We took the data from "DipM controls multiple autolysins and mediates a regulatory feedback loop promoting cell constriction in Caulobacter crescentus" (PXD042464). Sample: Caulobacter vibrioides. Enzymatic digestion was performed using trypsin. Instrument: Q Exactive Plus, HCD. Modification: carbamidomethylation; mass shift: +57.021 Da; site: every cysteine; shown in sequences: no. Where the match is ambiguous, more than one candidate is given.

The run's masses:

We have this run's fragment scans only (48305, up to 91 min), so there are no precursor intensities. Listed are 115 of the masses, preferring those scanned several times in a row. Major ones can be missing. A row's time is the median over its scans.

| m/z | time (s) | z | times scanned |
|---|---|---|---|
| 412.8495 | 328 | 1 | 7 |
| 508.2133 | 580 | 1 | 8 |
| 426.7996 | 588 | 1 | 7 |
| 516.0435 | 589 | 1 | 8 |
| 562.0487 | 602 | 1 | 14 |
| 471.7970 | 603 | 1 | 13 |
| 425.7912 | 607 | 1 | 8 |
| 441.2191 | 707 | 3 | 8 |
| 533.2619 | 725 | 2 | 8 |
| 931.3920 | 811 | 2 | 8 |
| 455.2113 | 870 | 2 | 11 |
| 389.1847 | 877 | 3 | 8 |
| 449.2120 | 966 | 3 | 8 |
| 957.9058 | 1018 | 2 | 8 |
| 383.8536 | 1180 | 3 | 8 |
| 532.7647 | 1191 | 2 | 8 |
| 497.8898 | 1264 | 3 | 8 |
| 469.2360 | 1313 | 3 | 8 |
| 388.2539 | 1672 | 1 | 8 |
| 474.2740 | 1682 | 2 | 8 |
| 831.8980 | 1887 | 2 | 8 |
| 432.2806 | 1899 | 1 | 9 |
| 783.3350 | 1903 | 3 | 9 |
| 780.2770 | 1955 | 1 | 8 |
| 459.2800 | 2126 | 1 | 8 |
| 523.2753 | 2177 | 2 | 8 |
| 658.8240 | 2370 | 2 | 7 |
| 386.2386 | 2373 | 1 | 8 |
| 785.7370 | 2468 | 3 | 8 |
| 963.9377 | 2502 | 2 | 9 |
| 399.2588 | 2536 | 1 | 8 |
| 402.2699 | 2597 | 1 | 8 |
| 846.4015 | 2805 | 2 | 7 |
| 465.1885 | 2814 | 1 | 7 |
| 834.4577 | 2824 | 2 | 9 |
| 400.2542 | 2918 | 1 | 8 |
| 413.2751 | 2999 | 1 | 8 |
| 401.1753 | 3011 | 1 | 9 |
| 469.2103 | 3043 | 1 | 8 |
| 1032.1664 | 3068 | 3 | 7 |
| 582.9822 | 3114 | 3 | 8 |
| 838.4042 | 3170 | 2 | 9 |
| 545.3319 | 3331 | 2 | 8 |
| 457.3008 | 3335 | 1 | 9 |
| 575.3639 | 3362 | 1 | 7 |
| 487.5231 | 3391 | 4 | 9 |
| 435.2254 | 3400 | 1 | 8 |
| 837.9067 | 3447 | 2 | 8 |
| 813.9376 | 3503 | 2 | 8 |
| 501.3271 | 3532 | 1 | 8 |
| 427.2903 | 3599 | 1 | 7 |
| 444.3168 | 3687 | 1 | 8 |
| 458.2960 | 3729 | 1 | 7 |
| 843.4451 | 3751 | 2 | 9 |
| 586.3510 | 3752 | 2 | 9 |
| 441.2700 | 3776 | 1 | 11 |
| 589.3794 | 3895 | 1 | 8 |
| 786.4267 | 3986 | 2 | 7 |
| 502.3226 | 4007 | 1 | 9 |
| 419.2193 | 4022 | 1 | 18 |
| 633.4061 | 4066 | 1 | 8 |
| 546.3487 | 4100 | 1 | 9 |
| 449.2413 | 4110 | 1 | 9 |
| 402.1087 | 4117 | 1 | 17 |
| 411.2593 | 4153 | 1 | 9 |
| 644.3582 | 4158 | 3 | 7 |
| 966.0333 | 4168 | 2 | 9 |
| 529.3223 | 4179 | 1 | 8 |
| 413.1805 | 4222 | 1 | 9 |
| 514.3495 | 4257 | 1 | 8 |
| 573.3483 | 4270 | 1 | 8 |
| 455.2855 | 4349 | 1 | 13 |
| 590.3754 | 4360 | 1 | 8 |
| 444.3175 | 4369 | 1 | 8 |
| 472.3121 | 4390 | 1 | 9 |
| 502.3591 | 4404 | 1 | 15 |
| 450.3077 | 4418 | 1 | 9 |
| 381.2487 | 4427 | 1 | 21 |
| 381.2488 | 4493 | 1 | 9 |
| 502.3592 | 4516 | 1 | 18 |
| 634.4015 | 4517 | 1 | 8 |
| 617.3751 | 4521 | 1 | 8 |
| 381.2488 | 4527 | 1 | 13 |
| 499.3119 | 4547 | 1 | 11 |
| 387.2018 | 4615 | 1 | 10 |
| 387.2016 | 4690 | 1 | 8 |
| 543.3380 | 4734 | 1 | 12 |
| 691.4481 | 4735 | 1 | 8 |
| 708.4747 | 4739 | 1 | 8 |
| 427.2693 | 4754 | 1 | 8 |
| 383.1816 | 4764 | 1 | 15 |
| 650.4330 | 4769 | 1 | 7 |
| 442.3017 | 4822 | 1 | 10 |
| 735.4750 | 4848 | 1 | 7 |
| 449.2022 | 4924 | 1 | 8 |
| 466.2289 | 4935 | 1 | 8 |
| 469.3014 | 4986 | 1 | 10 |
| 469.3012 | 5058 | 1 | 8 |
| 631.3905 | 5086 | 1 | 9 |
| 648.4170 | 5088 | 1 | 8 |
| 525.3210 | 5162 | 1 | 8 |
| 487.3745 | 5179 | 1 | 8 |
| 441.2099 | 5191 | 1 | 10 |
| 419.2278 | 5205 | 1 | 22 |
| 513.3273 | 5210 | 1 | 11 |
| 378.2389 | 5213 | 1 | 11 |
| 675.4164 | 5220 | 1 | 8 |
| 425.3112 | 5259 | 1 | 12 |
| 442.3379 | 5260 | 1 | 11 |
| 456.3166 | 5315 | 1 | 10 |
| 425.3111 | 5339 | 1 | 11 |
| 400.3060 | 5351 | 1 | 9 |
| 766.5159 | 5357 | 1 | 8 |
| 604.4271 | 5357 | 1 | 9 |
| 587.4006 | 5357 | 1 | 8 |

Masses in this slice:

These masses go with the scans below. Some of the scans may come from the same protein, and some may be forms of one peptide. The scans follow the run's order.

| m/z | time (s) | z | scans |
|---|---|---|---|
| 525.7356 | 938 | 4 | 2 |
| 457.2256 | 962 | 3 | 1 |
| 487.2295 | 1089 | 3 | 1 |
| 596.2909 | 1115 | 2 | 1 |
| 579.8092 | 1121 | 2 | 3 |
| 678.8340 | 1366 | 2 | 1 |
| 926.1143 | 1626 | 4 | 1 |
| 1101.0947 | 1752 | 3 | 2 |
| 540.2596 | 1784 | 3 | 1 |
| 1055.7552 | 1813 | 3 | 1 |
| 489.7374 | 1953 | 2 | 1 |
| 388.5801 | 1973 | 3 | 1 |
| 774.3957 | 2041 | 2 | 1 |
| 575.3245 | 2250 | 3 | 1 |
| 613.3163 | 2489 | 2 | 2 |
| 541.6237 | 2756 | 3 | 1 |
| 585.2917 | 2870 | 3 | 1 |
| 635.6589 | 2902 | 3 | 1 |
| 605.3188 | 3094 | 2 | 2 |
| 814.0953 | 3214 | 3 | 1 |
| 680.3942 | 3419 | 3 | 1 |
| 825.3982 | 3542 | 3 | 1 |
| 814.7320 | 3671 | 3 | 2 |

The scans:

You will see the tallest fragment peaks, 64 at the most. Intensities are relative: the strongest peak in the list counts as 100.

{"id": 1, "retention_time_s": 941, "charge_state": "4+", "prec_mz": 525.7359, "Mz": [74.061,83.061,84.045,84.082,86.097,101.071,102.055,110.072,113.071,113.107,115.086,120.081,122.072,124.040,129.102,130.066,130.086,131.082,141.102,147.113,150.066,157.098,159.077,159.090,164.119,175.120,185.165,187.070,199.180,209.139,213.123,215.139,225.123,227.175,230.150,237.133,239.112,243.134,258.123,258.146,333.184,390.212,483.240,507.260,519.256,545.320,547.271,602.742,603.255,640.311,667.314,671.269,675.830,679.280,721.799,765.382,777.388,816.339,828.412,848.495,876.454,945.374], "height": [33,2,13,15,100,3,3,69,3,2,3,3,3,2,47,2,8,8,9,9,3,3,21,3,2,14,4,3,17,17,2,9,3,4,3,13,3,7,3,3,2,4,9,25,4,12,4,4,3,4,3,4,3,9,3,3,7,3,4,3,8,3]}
Likeliest peptide: TGVLEGTTHVCEHCEGTGR
Probability: 0.99
Annotated peaks: 74.061 a1 | 84.045 immonium E-H2O | 86.097 immonium L/I | 102.055 immonium E | 110.072 immonium H | 129.102 internal-GV-CO | 131.082 a2 | 157.098 internal-GV | 159.077 b2 | 175.120 y1 | 187.070 internal-EG | 209.139 internal-HV-CO | 215.139 internal-LE-CO | 225.123 internal-LE-H2O | 230.150 a3 | 237.133 internal-HV | 239.112 internal-TH | 243.134 internal-LE | 258.146 b3 | 333.184 y3 | 390.212 y4 | 519.256 y5 | 602.742 y10²⁺ | 671.269 y11²⁺ | 679.280 y6 | 721.799 y12²⁺ | 816.339 y7 | 945.374 y8

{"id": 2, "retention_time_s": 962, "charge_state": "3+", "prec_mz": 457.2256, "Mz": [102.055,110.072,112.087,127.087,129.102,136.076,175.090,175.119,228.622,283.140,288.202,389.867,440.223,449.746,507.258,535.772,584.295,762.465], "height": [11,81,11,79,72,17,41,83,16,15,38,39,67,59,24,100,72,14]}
Likeliest peptide: AMPGN(deam)GGNRPELR
Probability: 0.98
Annotated peaks: 102.055 immonium E | 112.087 immonium R-NH3 | 175.090 a2 | 175.119 y1 | 288.202 y2 | 389.867 y11³⁺ | 449.746 y8²⁺ | 507.258 y9²⁺ | 535.772 y10²⁺ | 584.295 y11²⁺

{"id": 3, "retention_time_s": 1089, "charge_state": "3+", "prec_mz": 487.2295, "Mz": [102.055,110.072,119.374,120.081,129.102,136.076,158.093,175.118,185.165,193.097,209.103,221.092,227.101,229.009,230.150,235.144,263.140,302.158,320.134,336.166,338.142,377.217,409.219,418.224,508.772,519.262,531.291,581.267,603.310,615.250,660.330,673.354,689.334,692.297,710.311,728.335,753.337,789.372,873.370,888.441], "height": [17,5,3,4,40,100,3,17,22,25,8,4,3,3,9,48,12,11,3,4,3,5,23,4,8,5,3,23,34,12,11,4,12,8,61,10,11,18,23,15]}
Likeliest peptide: HAEYNLEPETTR
Probability: 0.90
Annotated peaks: 102.055 immonium E | 110.072 immonium H | 136.076 immonium Y | 158.093 y1-NH3 | 175.118 y1 | 209.103 b2 | 302.158 y5²⁺ | 320.134 b3-H2O | 338.142 b3 | 377.217 y3 | 603.310 y5 | 615.250 b5 | 728.335 b6
Likely co-fragmented peptide: VYEGDFSR (2+), giving 263.140 b2 | 409.219 y3 | 581.267 y5 | 710.311 y6 | 873.370 y7

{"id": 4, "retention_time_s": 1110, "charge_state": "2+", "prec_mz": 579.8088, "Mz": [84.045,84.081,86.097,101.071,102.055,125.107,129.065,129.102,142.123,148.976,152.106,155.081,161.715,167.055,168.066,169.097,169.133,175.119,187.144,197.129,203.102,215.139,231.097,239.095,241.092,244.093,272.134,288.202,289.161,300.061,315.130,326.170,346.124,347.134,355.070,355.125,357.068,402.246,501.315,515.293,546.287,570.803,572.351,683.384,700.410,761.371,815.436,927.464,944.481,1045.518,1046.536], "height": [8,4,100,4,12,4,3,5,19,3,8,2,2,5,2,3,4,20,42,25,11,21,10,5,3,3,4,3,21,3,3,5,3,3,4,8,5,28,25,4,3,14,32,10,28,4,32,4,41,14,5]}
Likeliest peptide: LTEDQAVINR
Probability: 0.99
Annotated peaks: 84.045 immonium E-H2O | 86.097 immonium L/I | 101.071 immonium Q | 102.055 immonium E | 175.119 y1 | 187.144 a2 | 197.129 b2-H2O | 203.102 internal-TE-CO | 215.139 b2 | 231.097 internal-TE | 244.093 internal-DQ | 272.134 y2-NH3 | 289.161 y2 | 315.130 internal-DQA | 326.170 b3-H2O | 346.124 internal-TED | 402.246 y3 | 501.315 y4 | 570.803 precursor-H2O²⁺ | 572.351 y5 | 683.384 y6-NH3 | 700.410 y6 | 815.436 y7 | 944.481 y8 | 1045.518 y9

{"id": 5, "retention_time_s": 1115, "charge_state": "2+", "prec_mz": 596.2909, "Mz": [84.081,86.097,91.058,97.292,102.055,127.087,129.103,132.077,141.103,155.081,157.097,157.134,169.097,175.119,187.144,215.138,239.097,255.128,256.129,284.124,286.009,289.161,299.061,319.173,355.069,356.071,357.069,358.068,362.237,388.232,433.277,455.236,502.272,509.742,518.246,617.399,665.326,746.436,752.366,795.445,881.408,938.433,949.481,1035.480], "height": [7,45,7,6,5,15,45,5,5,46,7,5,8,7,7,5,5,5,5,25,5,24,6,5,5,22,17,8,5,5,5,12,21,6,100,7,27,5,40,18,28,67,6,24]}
Likeliest peptide: GVPGESYNVGGR
Probability: 0.99
Annotated peaks: 102.055 immonium E | 127.087 internal-PG-CO | 129.103 a2 | 155.081 internal-PG | 157.097 b2 | 175.119 y1 | 284.124 internal-PGE | 289.161 y3 | 388.232 y4 | 502.272 y5 | 518.246 y10²⁺ | 665.326 y6 | 752.366 y7 | 881.408 y8 | 938.433 y9 | 1035.480 y10
Likely co-fragmented peptide: TGRNPATGATIEIAASKK (3+), giving 362.237 y3 | 433.277 y4 | 617.399 y6 | 746.436 y7

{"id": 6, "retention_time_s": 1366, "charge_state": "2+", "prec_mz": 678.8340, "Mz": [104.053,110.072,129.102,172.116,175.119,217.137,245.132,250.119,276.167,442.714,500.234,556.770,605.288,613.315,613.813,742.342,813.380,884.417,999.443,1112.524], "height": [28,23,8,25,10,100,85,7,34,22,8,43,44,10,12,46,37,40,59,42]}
Likeliest peptide: MLIDAAHAEETR
Probability: 0.99
Annotated peaks: 104.053 immonium M | 110.072 immonium H | 175.119 y1 | 217.137 a2 | 245.132 b2 | 276.167 y2 | 442.714 y8²⁺ | 500.234 y9²⁺ | 556.770 y10²⁺ | 605.288 y5 | 613.315 y11²⁺ | 613.813 y11²⁺ 13C | 742.342 y6 | 813.380 y7 | 884.417 y8 | 999.443 y9 | 1112.524 y10

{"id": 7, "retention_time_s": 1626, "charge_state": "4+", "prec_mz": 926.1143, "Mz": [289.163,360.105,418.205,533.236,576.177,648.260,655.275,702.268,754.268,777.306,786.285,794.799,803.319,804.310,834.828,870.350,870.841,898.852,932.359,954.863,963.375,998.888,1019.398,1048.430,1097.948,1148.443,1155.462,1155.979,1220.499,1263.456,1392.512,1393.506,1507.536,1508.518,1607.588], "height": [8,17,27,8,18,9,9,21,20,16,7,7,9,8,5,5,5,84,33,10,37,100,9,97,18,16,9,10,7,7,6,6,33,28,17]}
Likeliest peptide: DERDGETESEDEDVVAEGADEDRGEFGDDDEGGR
Probability: 0.99
Annotated peaks: 289.163 y3 | 360.105 internal-DED | 418.205 y4 | 533.236 y5 | 648.260 y6 | 655.275 y12²⁺ | 702.268 b6 | 754.268 b13²⁺ | 777.306 y14²⁺ | 786.285 b7-NH3 | 794.799 b14-H2O²⁺ | 803.319 b7 | 834.828 y15²⁺ | 870.350 y16²⁺ | 898.852 y17²⁺ | 932.359 b8 | 954.863 y18-NH3²⁺ | 963.375 y18²⁺ | 998.888 y19²⁺ | 1019.398 b9 | 1048.430 y20²⁺ | 1097.948 y21²⁺ | 1148.443 b10 | 1155.462 y22²⁺ | 1263.456 b11 | 1392.512 b12 | 1393.506 b12 13C | 1507.536 b13

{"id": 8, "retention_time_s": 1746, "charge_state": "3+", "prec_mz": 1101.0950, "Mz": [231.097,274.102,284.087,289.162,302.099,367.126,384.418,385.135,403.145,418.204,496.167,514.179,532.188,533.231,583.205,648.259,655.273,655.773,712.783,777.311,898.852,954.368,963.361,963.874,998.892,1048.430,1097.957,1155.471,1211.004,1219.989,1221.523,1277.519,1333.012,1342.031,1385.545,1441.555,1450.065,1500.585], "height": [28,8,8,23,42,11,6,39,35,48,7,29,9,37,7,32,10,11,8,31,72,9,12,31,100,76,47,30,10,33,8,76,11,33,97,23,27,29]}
Relative to scan 7, this peptide measures about 400.16 Da lighter. The peaks in common include scan 7's y6, y12²⁺, y14²⁺, y17²⁺, y19²⁺, y20²⁺, y21²⁺ and y22²⁺. Shifted by that mass: scan 7's b6 to 302.099 (b3 here), b7 to 403.145 (b4 here), b8 to 532.188 (b5 here).
Likeliest peptide: DGETESEDEDVVAEGADEDRGEFGDDDEGGR
Probability: 0.99
Annotated peaks: 231.097 internal-ET | 274.102 a3 | 284.087 b3-H2O | 289.162 y3 | 302.099 b3 | 385.135 b4-H2O | 403.145 b4 | 418.204 y4 | 514.179 b5-H2O | 532.188 b5 | 533.231 y5 | 648.259 y6 | 655.273 y12²⁺ | 655.773 y12²⁺ 13C | 712.783 y13²⁺ | 777.311 y14²⁺ | 898.852 y17²⁺ | 954.368 y18-H2O²⁺ | 998.892 y19²⁺ | 1048.430 y20²⁺ | 1097.957 y21²⁺ | 1155.471 y22²⁺ | 1219.989 y23²⁺ | 1277.519 y24²⁺ | 1333.012 y25-H2O²⁺ | 1342.031 y25²⁺ | 1385.545 y26²⁺ | 1441.555 y27-NH3²⁺ | 1450.065 y27²⁺ | 1500.585 y28²⁺

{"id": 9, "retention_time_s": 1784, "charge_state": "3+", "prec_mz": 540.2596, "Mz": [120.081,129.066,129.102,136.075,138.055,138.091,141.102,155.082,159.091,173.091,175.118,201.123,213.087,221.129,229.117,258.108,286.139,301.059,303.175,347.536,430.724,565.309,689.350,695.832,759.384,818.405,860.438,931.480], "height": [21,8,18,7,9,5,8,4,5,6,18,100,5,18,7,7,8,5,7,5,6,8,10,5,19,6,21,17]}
Likeliest peptide: DLGAEAMATGHYVQR
Probability: 0.99
Annotated peaks: 129.066 internal-GA | 136.075 immonium Y | 155.082 internal-AT-H2O | 173.091 internal-AT | 175.118 y1 | 201.123 a2 | 229.117 b2 | 258.108 internal-GAE | 286.139 b3 | 303.175 y2 | 430.724 y7²⁺ | 565.309 y4 | 695.832 y13²⁺ | 759.384 y6 | 860.438 y7 | 931.480 y8

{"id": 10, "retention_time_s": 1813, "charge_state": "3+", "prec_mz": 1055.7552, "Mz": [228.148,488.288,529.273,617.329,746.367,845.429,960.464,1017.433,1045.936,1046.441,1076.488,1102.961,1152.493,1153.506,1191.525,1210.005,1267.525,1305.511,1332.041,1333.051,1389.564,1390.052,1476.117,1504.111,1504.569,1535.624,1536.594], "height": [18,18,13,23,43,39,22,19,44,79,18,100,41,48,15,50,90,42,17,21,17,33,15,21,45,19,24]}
Likeliest peptide: ASGGDDEDDVNGGDRAVDDDDDDVEEELAR
Probability: 0.99
Annotated peaks: 228.148 y2-H2O | 488.288 y4 | 617.329 y5 | 746.367 y6 | 845.429 y7 | 960.464 y8 | 1017.433 y18²⁺ | 1045.936 y19²⁺ | 1046.441 y19²⁺ 13C | 1102.961 y20²⁺ | 1152.493 y21²⁺ | 1210.005 y22²⁺ | 1267.525 y23²⁺ | 1332.041 y24²⁺ | 1389.564 y25²⁺ | 1504.111 y28²⁺ | 1535.624 y13

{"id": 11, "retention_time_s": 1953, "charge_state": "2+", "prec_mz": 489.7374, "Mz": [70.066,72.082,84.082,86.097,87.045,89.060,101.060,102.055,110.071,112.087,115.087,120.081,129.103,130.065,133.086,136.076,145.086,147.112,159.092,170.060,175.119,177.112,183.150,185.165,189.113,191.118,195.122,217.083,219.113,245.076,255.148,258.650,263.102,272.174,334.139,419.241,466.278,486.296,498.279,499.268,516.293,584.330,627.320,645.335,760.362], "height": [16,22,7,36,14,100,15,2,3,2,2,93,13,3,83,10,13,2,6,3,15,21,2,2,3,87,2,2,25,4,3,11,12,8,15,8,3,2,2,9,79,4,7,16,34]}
Likeliest peptide: AFDEPPFR
Probability: 0.99
Annotated peaks: 70.066 immonium P | 102.055 immonium E | 112.087 immonium R-NH3 | 120.081 immonium F | 175.119 y1 | 191.118 a2 | 217.083 internal-DE-CO | 219.113 b2 | 245.076 internal-DE | 258.650 y4²⁺ | 263.102 internal-FD | 334.139 b3 | 419.241 y3 | 498.279 y4-H2O | 499.268 y4-NH3 | 516.293 y4 | 627.320 y5-H2O | 645.335 y5 | 760.362 y6

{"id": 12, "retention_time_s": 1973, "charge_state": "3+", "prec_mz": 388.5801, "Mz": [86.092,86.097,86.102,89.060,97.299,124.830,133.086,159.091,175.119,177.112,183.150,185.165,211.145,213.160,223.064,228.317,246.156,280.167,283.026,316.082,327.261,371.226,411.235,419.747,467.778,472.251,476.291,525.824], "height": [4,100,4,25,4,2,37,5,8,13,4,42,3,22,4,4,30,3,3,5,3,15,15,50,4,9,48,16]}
Likeliest peptide: IVIPIRPEAR
Probability: 0.99
Annotated peaks: 86.097 immonium L/I | 175.119 y1 | 183.150 internal-IP-CO | 185.165 a2 | 211.145 internal-IP | 213.160 b2 | 246.156 y2 | 280.167 y7³⁺ | 371.226 y6²⁺ | 411.235 y7-NH3²⁺ | 419.747 y7²⁺ | 467.778 y8-NH3²⁺ | 472.251 y4 | 476.291 y8²⁺ | 525.824 y9²⁺

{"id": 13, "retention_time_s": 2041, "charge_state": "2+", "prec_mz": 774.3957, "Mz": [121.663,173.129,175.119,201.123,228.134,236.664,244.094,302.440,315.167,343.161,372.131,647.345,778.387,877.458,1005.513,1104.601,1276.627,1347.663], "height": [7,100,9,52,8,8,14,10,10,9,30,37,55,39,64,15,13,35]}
Likeliest peptide: TVAGDVQVMSAGSGIR
Probability: 0.99
Annotated peaks: 173.129 a2 | 175.119 y1 | 201.123 b2 | 228.134 internal-VQ | 244.094 internal-AGD | 315.167 internal-GSGI | 343.161 internal-DVQ | 647.345 y7 | 778.387 y8 | 877.458 y9 | 1005.513 y10 | 1104.601 y11 | 1276.627 y13 | 1347.663 y14

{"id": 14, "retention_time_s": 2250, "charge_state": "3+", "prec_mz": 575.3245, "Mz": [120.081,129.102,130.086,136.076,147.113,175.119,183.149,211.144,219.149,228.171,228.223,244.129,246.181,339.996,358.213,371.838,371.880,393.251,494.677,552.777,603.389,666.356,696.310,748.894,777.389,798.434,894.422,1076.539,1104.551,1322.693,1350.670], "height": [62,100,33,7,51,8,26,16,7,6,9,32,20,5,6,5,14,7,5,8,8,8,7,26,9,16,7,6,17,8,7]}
Likeliest peptide: KVFNYRDPTPLFVK
Probability: 0.90
Annotated peaks: 120.081 immonium F | 129.102 y1-H2O | 130.086 y1-NH3 | 136.076 immonium Y | 147.113 y1 | 211.144 b2-NH3 | 228.171 b2 | 246.181 y2 | 358.213 b3-NH3 | 393.251 y3 | 552.777 b9-NH3²⁺ | 603.389 y5 | 666.356 b11²⁺ | 748.894 y12²⁺ | 798.434 y13²⁺ | 1104.551 b9-NH3

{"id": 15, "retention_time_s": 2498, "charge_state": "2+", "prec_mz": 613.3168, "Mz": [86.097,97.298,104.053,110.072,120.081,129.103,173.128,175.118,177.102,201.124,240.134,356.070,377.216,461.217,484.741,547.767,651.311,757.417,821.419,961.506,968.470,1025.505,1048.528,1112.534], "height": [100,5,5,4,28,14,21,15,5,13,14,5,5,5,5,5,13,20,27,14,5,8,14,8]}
Likeliest peptide: ISGFGLM(ox)EISR
Probability: 0.99
Annotated peaks: 86.097 immonium L/I | 104.053 immonium M | 120.081 immonium F | 173.128 a2 | 175.118 y1 | 201.124 b2 | 240.134 b3-H2O | 484.741 y8²⁺ | 547.767 y10-H2O²⁺ | 651.311 y5 | 757.417 y7-CH4SO | 821.419 y7 | 961.506 y9-CH4SO | 968.470 y8 | 1025.505 y9 | 1112.534 y10

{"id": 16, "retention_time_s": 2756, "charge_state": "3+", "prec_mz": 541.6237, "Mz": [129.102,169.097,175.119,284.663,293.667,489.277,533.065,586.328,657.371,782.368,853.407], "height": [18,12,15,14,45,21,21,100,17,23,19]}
Likeliest peptide: KFDYLDAIAPATAAR
Probability: 0.90
Annotated peaks: 169.097 internal-AP | 175.119 y1 | 284.663 y6-H2O²⁺ | 293.667 y6²⁺ | 489.277 y5 | 586.328 y6 | 657.371 y7 | 782.368 b6 | 853.407 b7

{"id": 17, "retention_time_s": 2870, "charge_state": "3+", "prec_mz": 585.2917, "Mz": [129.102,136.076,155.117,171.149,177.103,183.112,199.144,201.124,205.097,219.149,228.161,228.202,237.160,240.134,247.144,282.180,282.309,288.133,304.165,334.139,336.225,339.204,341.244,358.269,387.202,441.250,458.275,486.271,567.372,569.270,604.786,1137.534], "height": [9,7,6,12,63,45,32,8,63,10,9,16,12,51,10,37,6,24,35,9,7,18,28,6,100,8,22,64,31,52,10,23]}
Likeliest peptide: GFEVIAPSMFDRQEK
Probability: 0.90
Annotated peaks: 129.102 y1-H2O | 177.103 a2 | 205.097 b2 | 282.180 internal-IAP | 334.139 b3 | 569.270 y9²⁺ | 604.786 y10²⁺ | 1137.534 y9

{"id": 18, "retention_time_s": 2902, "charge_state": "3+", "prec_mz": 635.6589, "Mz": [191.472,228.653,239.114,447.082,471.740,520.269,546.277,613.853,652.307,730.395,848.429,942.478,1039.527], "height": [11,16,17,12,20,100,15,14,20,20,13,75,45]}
Likeliest peptide: HTIDQGLTPPDLANAWR
Probability: 0.90
Annotated peaks: 239.114 b2 | 471.740 y8²⁺ | 520.269 y9²⁺ | 546.277 y4 | 652.307 b6 | 730.395 y6 | 848.429 b8-H2O | 942.478 y8 | 1039.527 y9

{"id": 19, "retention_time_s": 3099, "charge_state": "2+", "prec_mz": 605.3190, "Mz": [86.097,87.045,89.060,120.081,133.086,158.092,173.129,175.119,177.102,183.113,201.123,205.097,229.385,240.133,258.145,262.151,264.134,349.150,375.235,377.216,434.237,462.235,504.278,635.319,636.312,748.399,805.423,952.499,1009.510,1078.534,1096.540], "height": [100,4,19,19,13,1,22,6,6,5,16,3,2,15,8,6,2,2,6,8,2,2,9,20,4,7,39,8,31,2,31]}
Compared with scan 15, the neutral mass is about 16.00 Da lighter. Recurring here: scan 15's b2 and y1. Moved by the same mass: scan 15's y5 to 635.319, y7 to 805.423, y9 to 1009.510, y10 to 1096.540.
Likeliest peptide: ISGFGLMEISR
Probability: 0.99
Annotated peaks: 86.097 immonium L/I | 120.081 immonium F | 158.092 y1-NH3 | 173.129 a2 | 175.119 y1 | 177.102 internal-GF-CO | 183.113 b2-H2O | 201.123 b2 | 205.097 internal-GF | 240.133 b3-H2O | 258.145 b3 | 262.151 y2 | 349.150 internal-SGFG | 375.235 y3 | 434.237 a5 | 462.235 b5 | 504.278 y4 | 635.319 y5 | 748.399 y6 | 805.423 y7 | 952.499 y8 | 1009.510 y9 | 1078.534 y10-H2O | 1096.540 y10

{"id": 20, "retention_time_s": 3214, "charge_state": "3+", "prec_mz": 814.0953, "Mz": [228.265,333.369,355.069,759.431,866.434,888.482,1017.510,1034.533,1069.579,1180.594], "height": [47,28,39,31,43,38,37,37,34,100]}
Likeliest peptide: ENTLHSIAPALIYEEEDLVKR
Probability: 0.90
Annotated peaks: 759.431 y6 | 866.434 b8 | 888.482 y7 | 1017.510 y8 | 1034.533 b10 | 1180.594 y9

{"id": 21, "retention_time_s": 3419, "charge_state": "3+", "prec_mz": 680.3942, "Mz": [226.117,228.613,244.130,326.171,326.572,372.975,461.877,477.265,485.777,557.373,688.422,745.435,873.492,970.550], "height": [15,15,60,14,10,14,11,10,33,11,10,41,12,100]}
Likeliest peptide: LKSVVQSLDVPQGMGLIVR
Probability: 0.90
Annotated peaks: 226.117 internal-PQ | 477.265 b9-NH3²⁺ | 485.777 b9²⁺ | 557.373 y5 | 745.435 y7 | 873.492 y8 | 970.550 b9

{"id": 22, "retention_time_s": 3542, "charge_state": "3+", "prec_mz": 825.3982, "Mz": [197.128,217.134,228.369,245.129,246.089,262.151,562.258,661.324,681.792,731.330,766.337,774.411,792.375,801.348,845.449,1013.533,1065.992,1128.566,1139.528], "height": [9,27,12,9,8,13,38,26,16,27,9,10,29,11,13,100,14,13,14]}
Likeliest peptide: VPFGENVFTW(diox)HDPAALVGGGESR
Probability: 0.35
Annotated peaks: 197.128 b2 | 217.134 internal-PF-CO | 245.129 internal-PF | 262.151 y2 | 562.258 y6 | 661.324 y7 | 731.330 b12²⁺ | 774.411 y8 | 792.375 y22³⁺ | 845.449 y9 | 1013.533 y11 | 1065.992 y20²⁺ | 1128.566 y12 | 1139.528 y21²⁺

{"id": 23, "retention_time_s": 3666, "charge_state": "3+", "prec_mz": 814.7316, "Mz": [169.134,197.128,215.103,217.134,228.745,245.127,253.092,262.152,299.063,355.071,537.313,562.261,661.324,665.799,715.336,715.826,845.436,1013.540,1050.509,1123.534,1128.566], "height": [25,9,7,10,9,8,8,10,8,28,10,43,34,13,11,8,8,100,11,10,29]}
Likeliest peptide: VPFGENVFTWHDPAALVGGGESR
Probability: 0.90
Annotated peaks: 169.134 a2 | 197.128 b2 | 245.127 y2-NH3 | 253.092 internal-HD | 262.152 y2 | 562.261 y6 | 661.324 y7 | 715.336 b12²⁺ | 845.436 y9 | 1013.540 y11 | 1123.534 y21²⁺ | 1128.566 y12

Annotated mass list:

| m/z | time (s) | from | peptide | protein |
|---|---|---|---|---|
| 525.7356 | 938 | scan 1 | TGVLEGTTHVCEHCEGTGR | rne |
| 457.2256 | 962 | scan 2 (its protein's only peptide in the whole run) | AMPGN(deam)GGNRPELR | mnmA (rests on one peptide) |
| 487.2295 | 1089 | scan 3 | HAEYNLEPETTR | CC_1473 |
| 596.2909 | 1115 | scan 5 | GVPGESYNVGGR | rfbB |
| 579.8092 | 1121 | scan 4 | LTEDQAVINR | Dihydroorotate dehydrogenase (quinone) (A0A0H3C744) |
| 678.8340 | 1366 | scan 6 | MLIDAAHAEETR | rne |
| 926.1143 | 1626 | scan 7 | DERDGETESEDEDVVAEGADEDRGEFGDDDEGGR | rne |
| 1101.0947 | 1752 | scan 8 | DGETESEDEDVVAEGADEDRGEFGDDDEGGR | rne |
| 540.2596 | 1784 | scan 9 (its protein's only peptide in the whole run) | DLGAEAMATGHYVQR | mnmA (rests on one peptide) |
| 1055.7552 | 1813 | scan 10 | ASGGDDEDDVNGGDRAVDDDDDDVEEELAR | rne |
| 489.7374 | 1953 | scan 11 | AFDEPPFR | amn |
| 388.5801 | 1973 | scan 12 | IVIPIRPEAR | trmL |
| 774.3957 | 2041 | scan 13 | TVAGDVQVMSAGSGIR | CC_1473 |
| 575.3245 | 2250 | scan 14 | KVFNYRDPTPLFVK | rne |
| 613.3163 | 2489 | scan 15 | ISGFGLM(ox)EISR | rne |
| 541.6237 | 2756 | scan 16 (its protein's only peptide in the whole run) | KFDYLDAIAPATAAR | Uncharacterized protein (A0A0H3C8T3) (rests on one peptide) |
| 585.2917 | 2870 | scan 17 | GFEVIAPSMFDRQEK | Carboxymethylenebutenolidase (A0A0H3C611) |
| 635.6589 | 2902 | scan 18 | HTIDQGLTPPDLANAWR | Cytokinin riboside 5'-monophosphate phosphoribohydrolase (A0A0H3C6D2) |
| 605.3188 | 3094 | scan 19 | ISGFGLMEISR | rne |
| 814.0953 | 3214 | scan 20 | ENTLHSIAPALIYEEEDLVKR | rne |
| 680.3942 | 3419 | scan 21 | LKSVVQSLDVPQGMGLIVR | rne |
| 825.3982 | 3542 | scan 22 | VPFGENVFTW(diox)HDPAALVGGGESR (only a guess) | rne, if the peptide is right |
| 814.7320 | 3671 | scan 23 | VPFGENVFTWHDPAALVGGGESR | rne |

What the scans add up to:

- Scans 1, 6, 7, 8, 10, 14, 15, 19, 20, 21 and 23: 10 peptides of Ribonuclease E (rne, A0A0H3CAR6). These scans cover residues 5-16, 107-136, 209-227, 254-274, 312-325, 436-446, 451-469, 627-660 and 692-714 of its 898 residues. Scan 22 may belong here too.
- Scans 2 and 9: 2 peptides of tRNA-specific 2-thiouridylase MnmA (mnmA, P58074). These scans cover residues 125-152 of its 383 residues.
- Scans 3 and 13: 2 peptides of Pirin-like protein CC_1473 (CC_1473, P58113). These scans cover residues 85-112 of its 232 residues.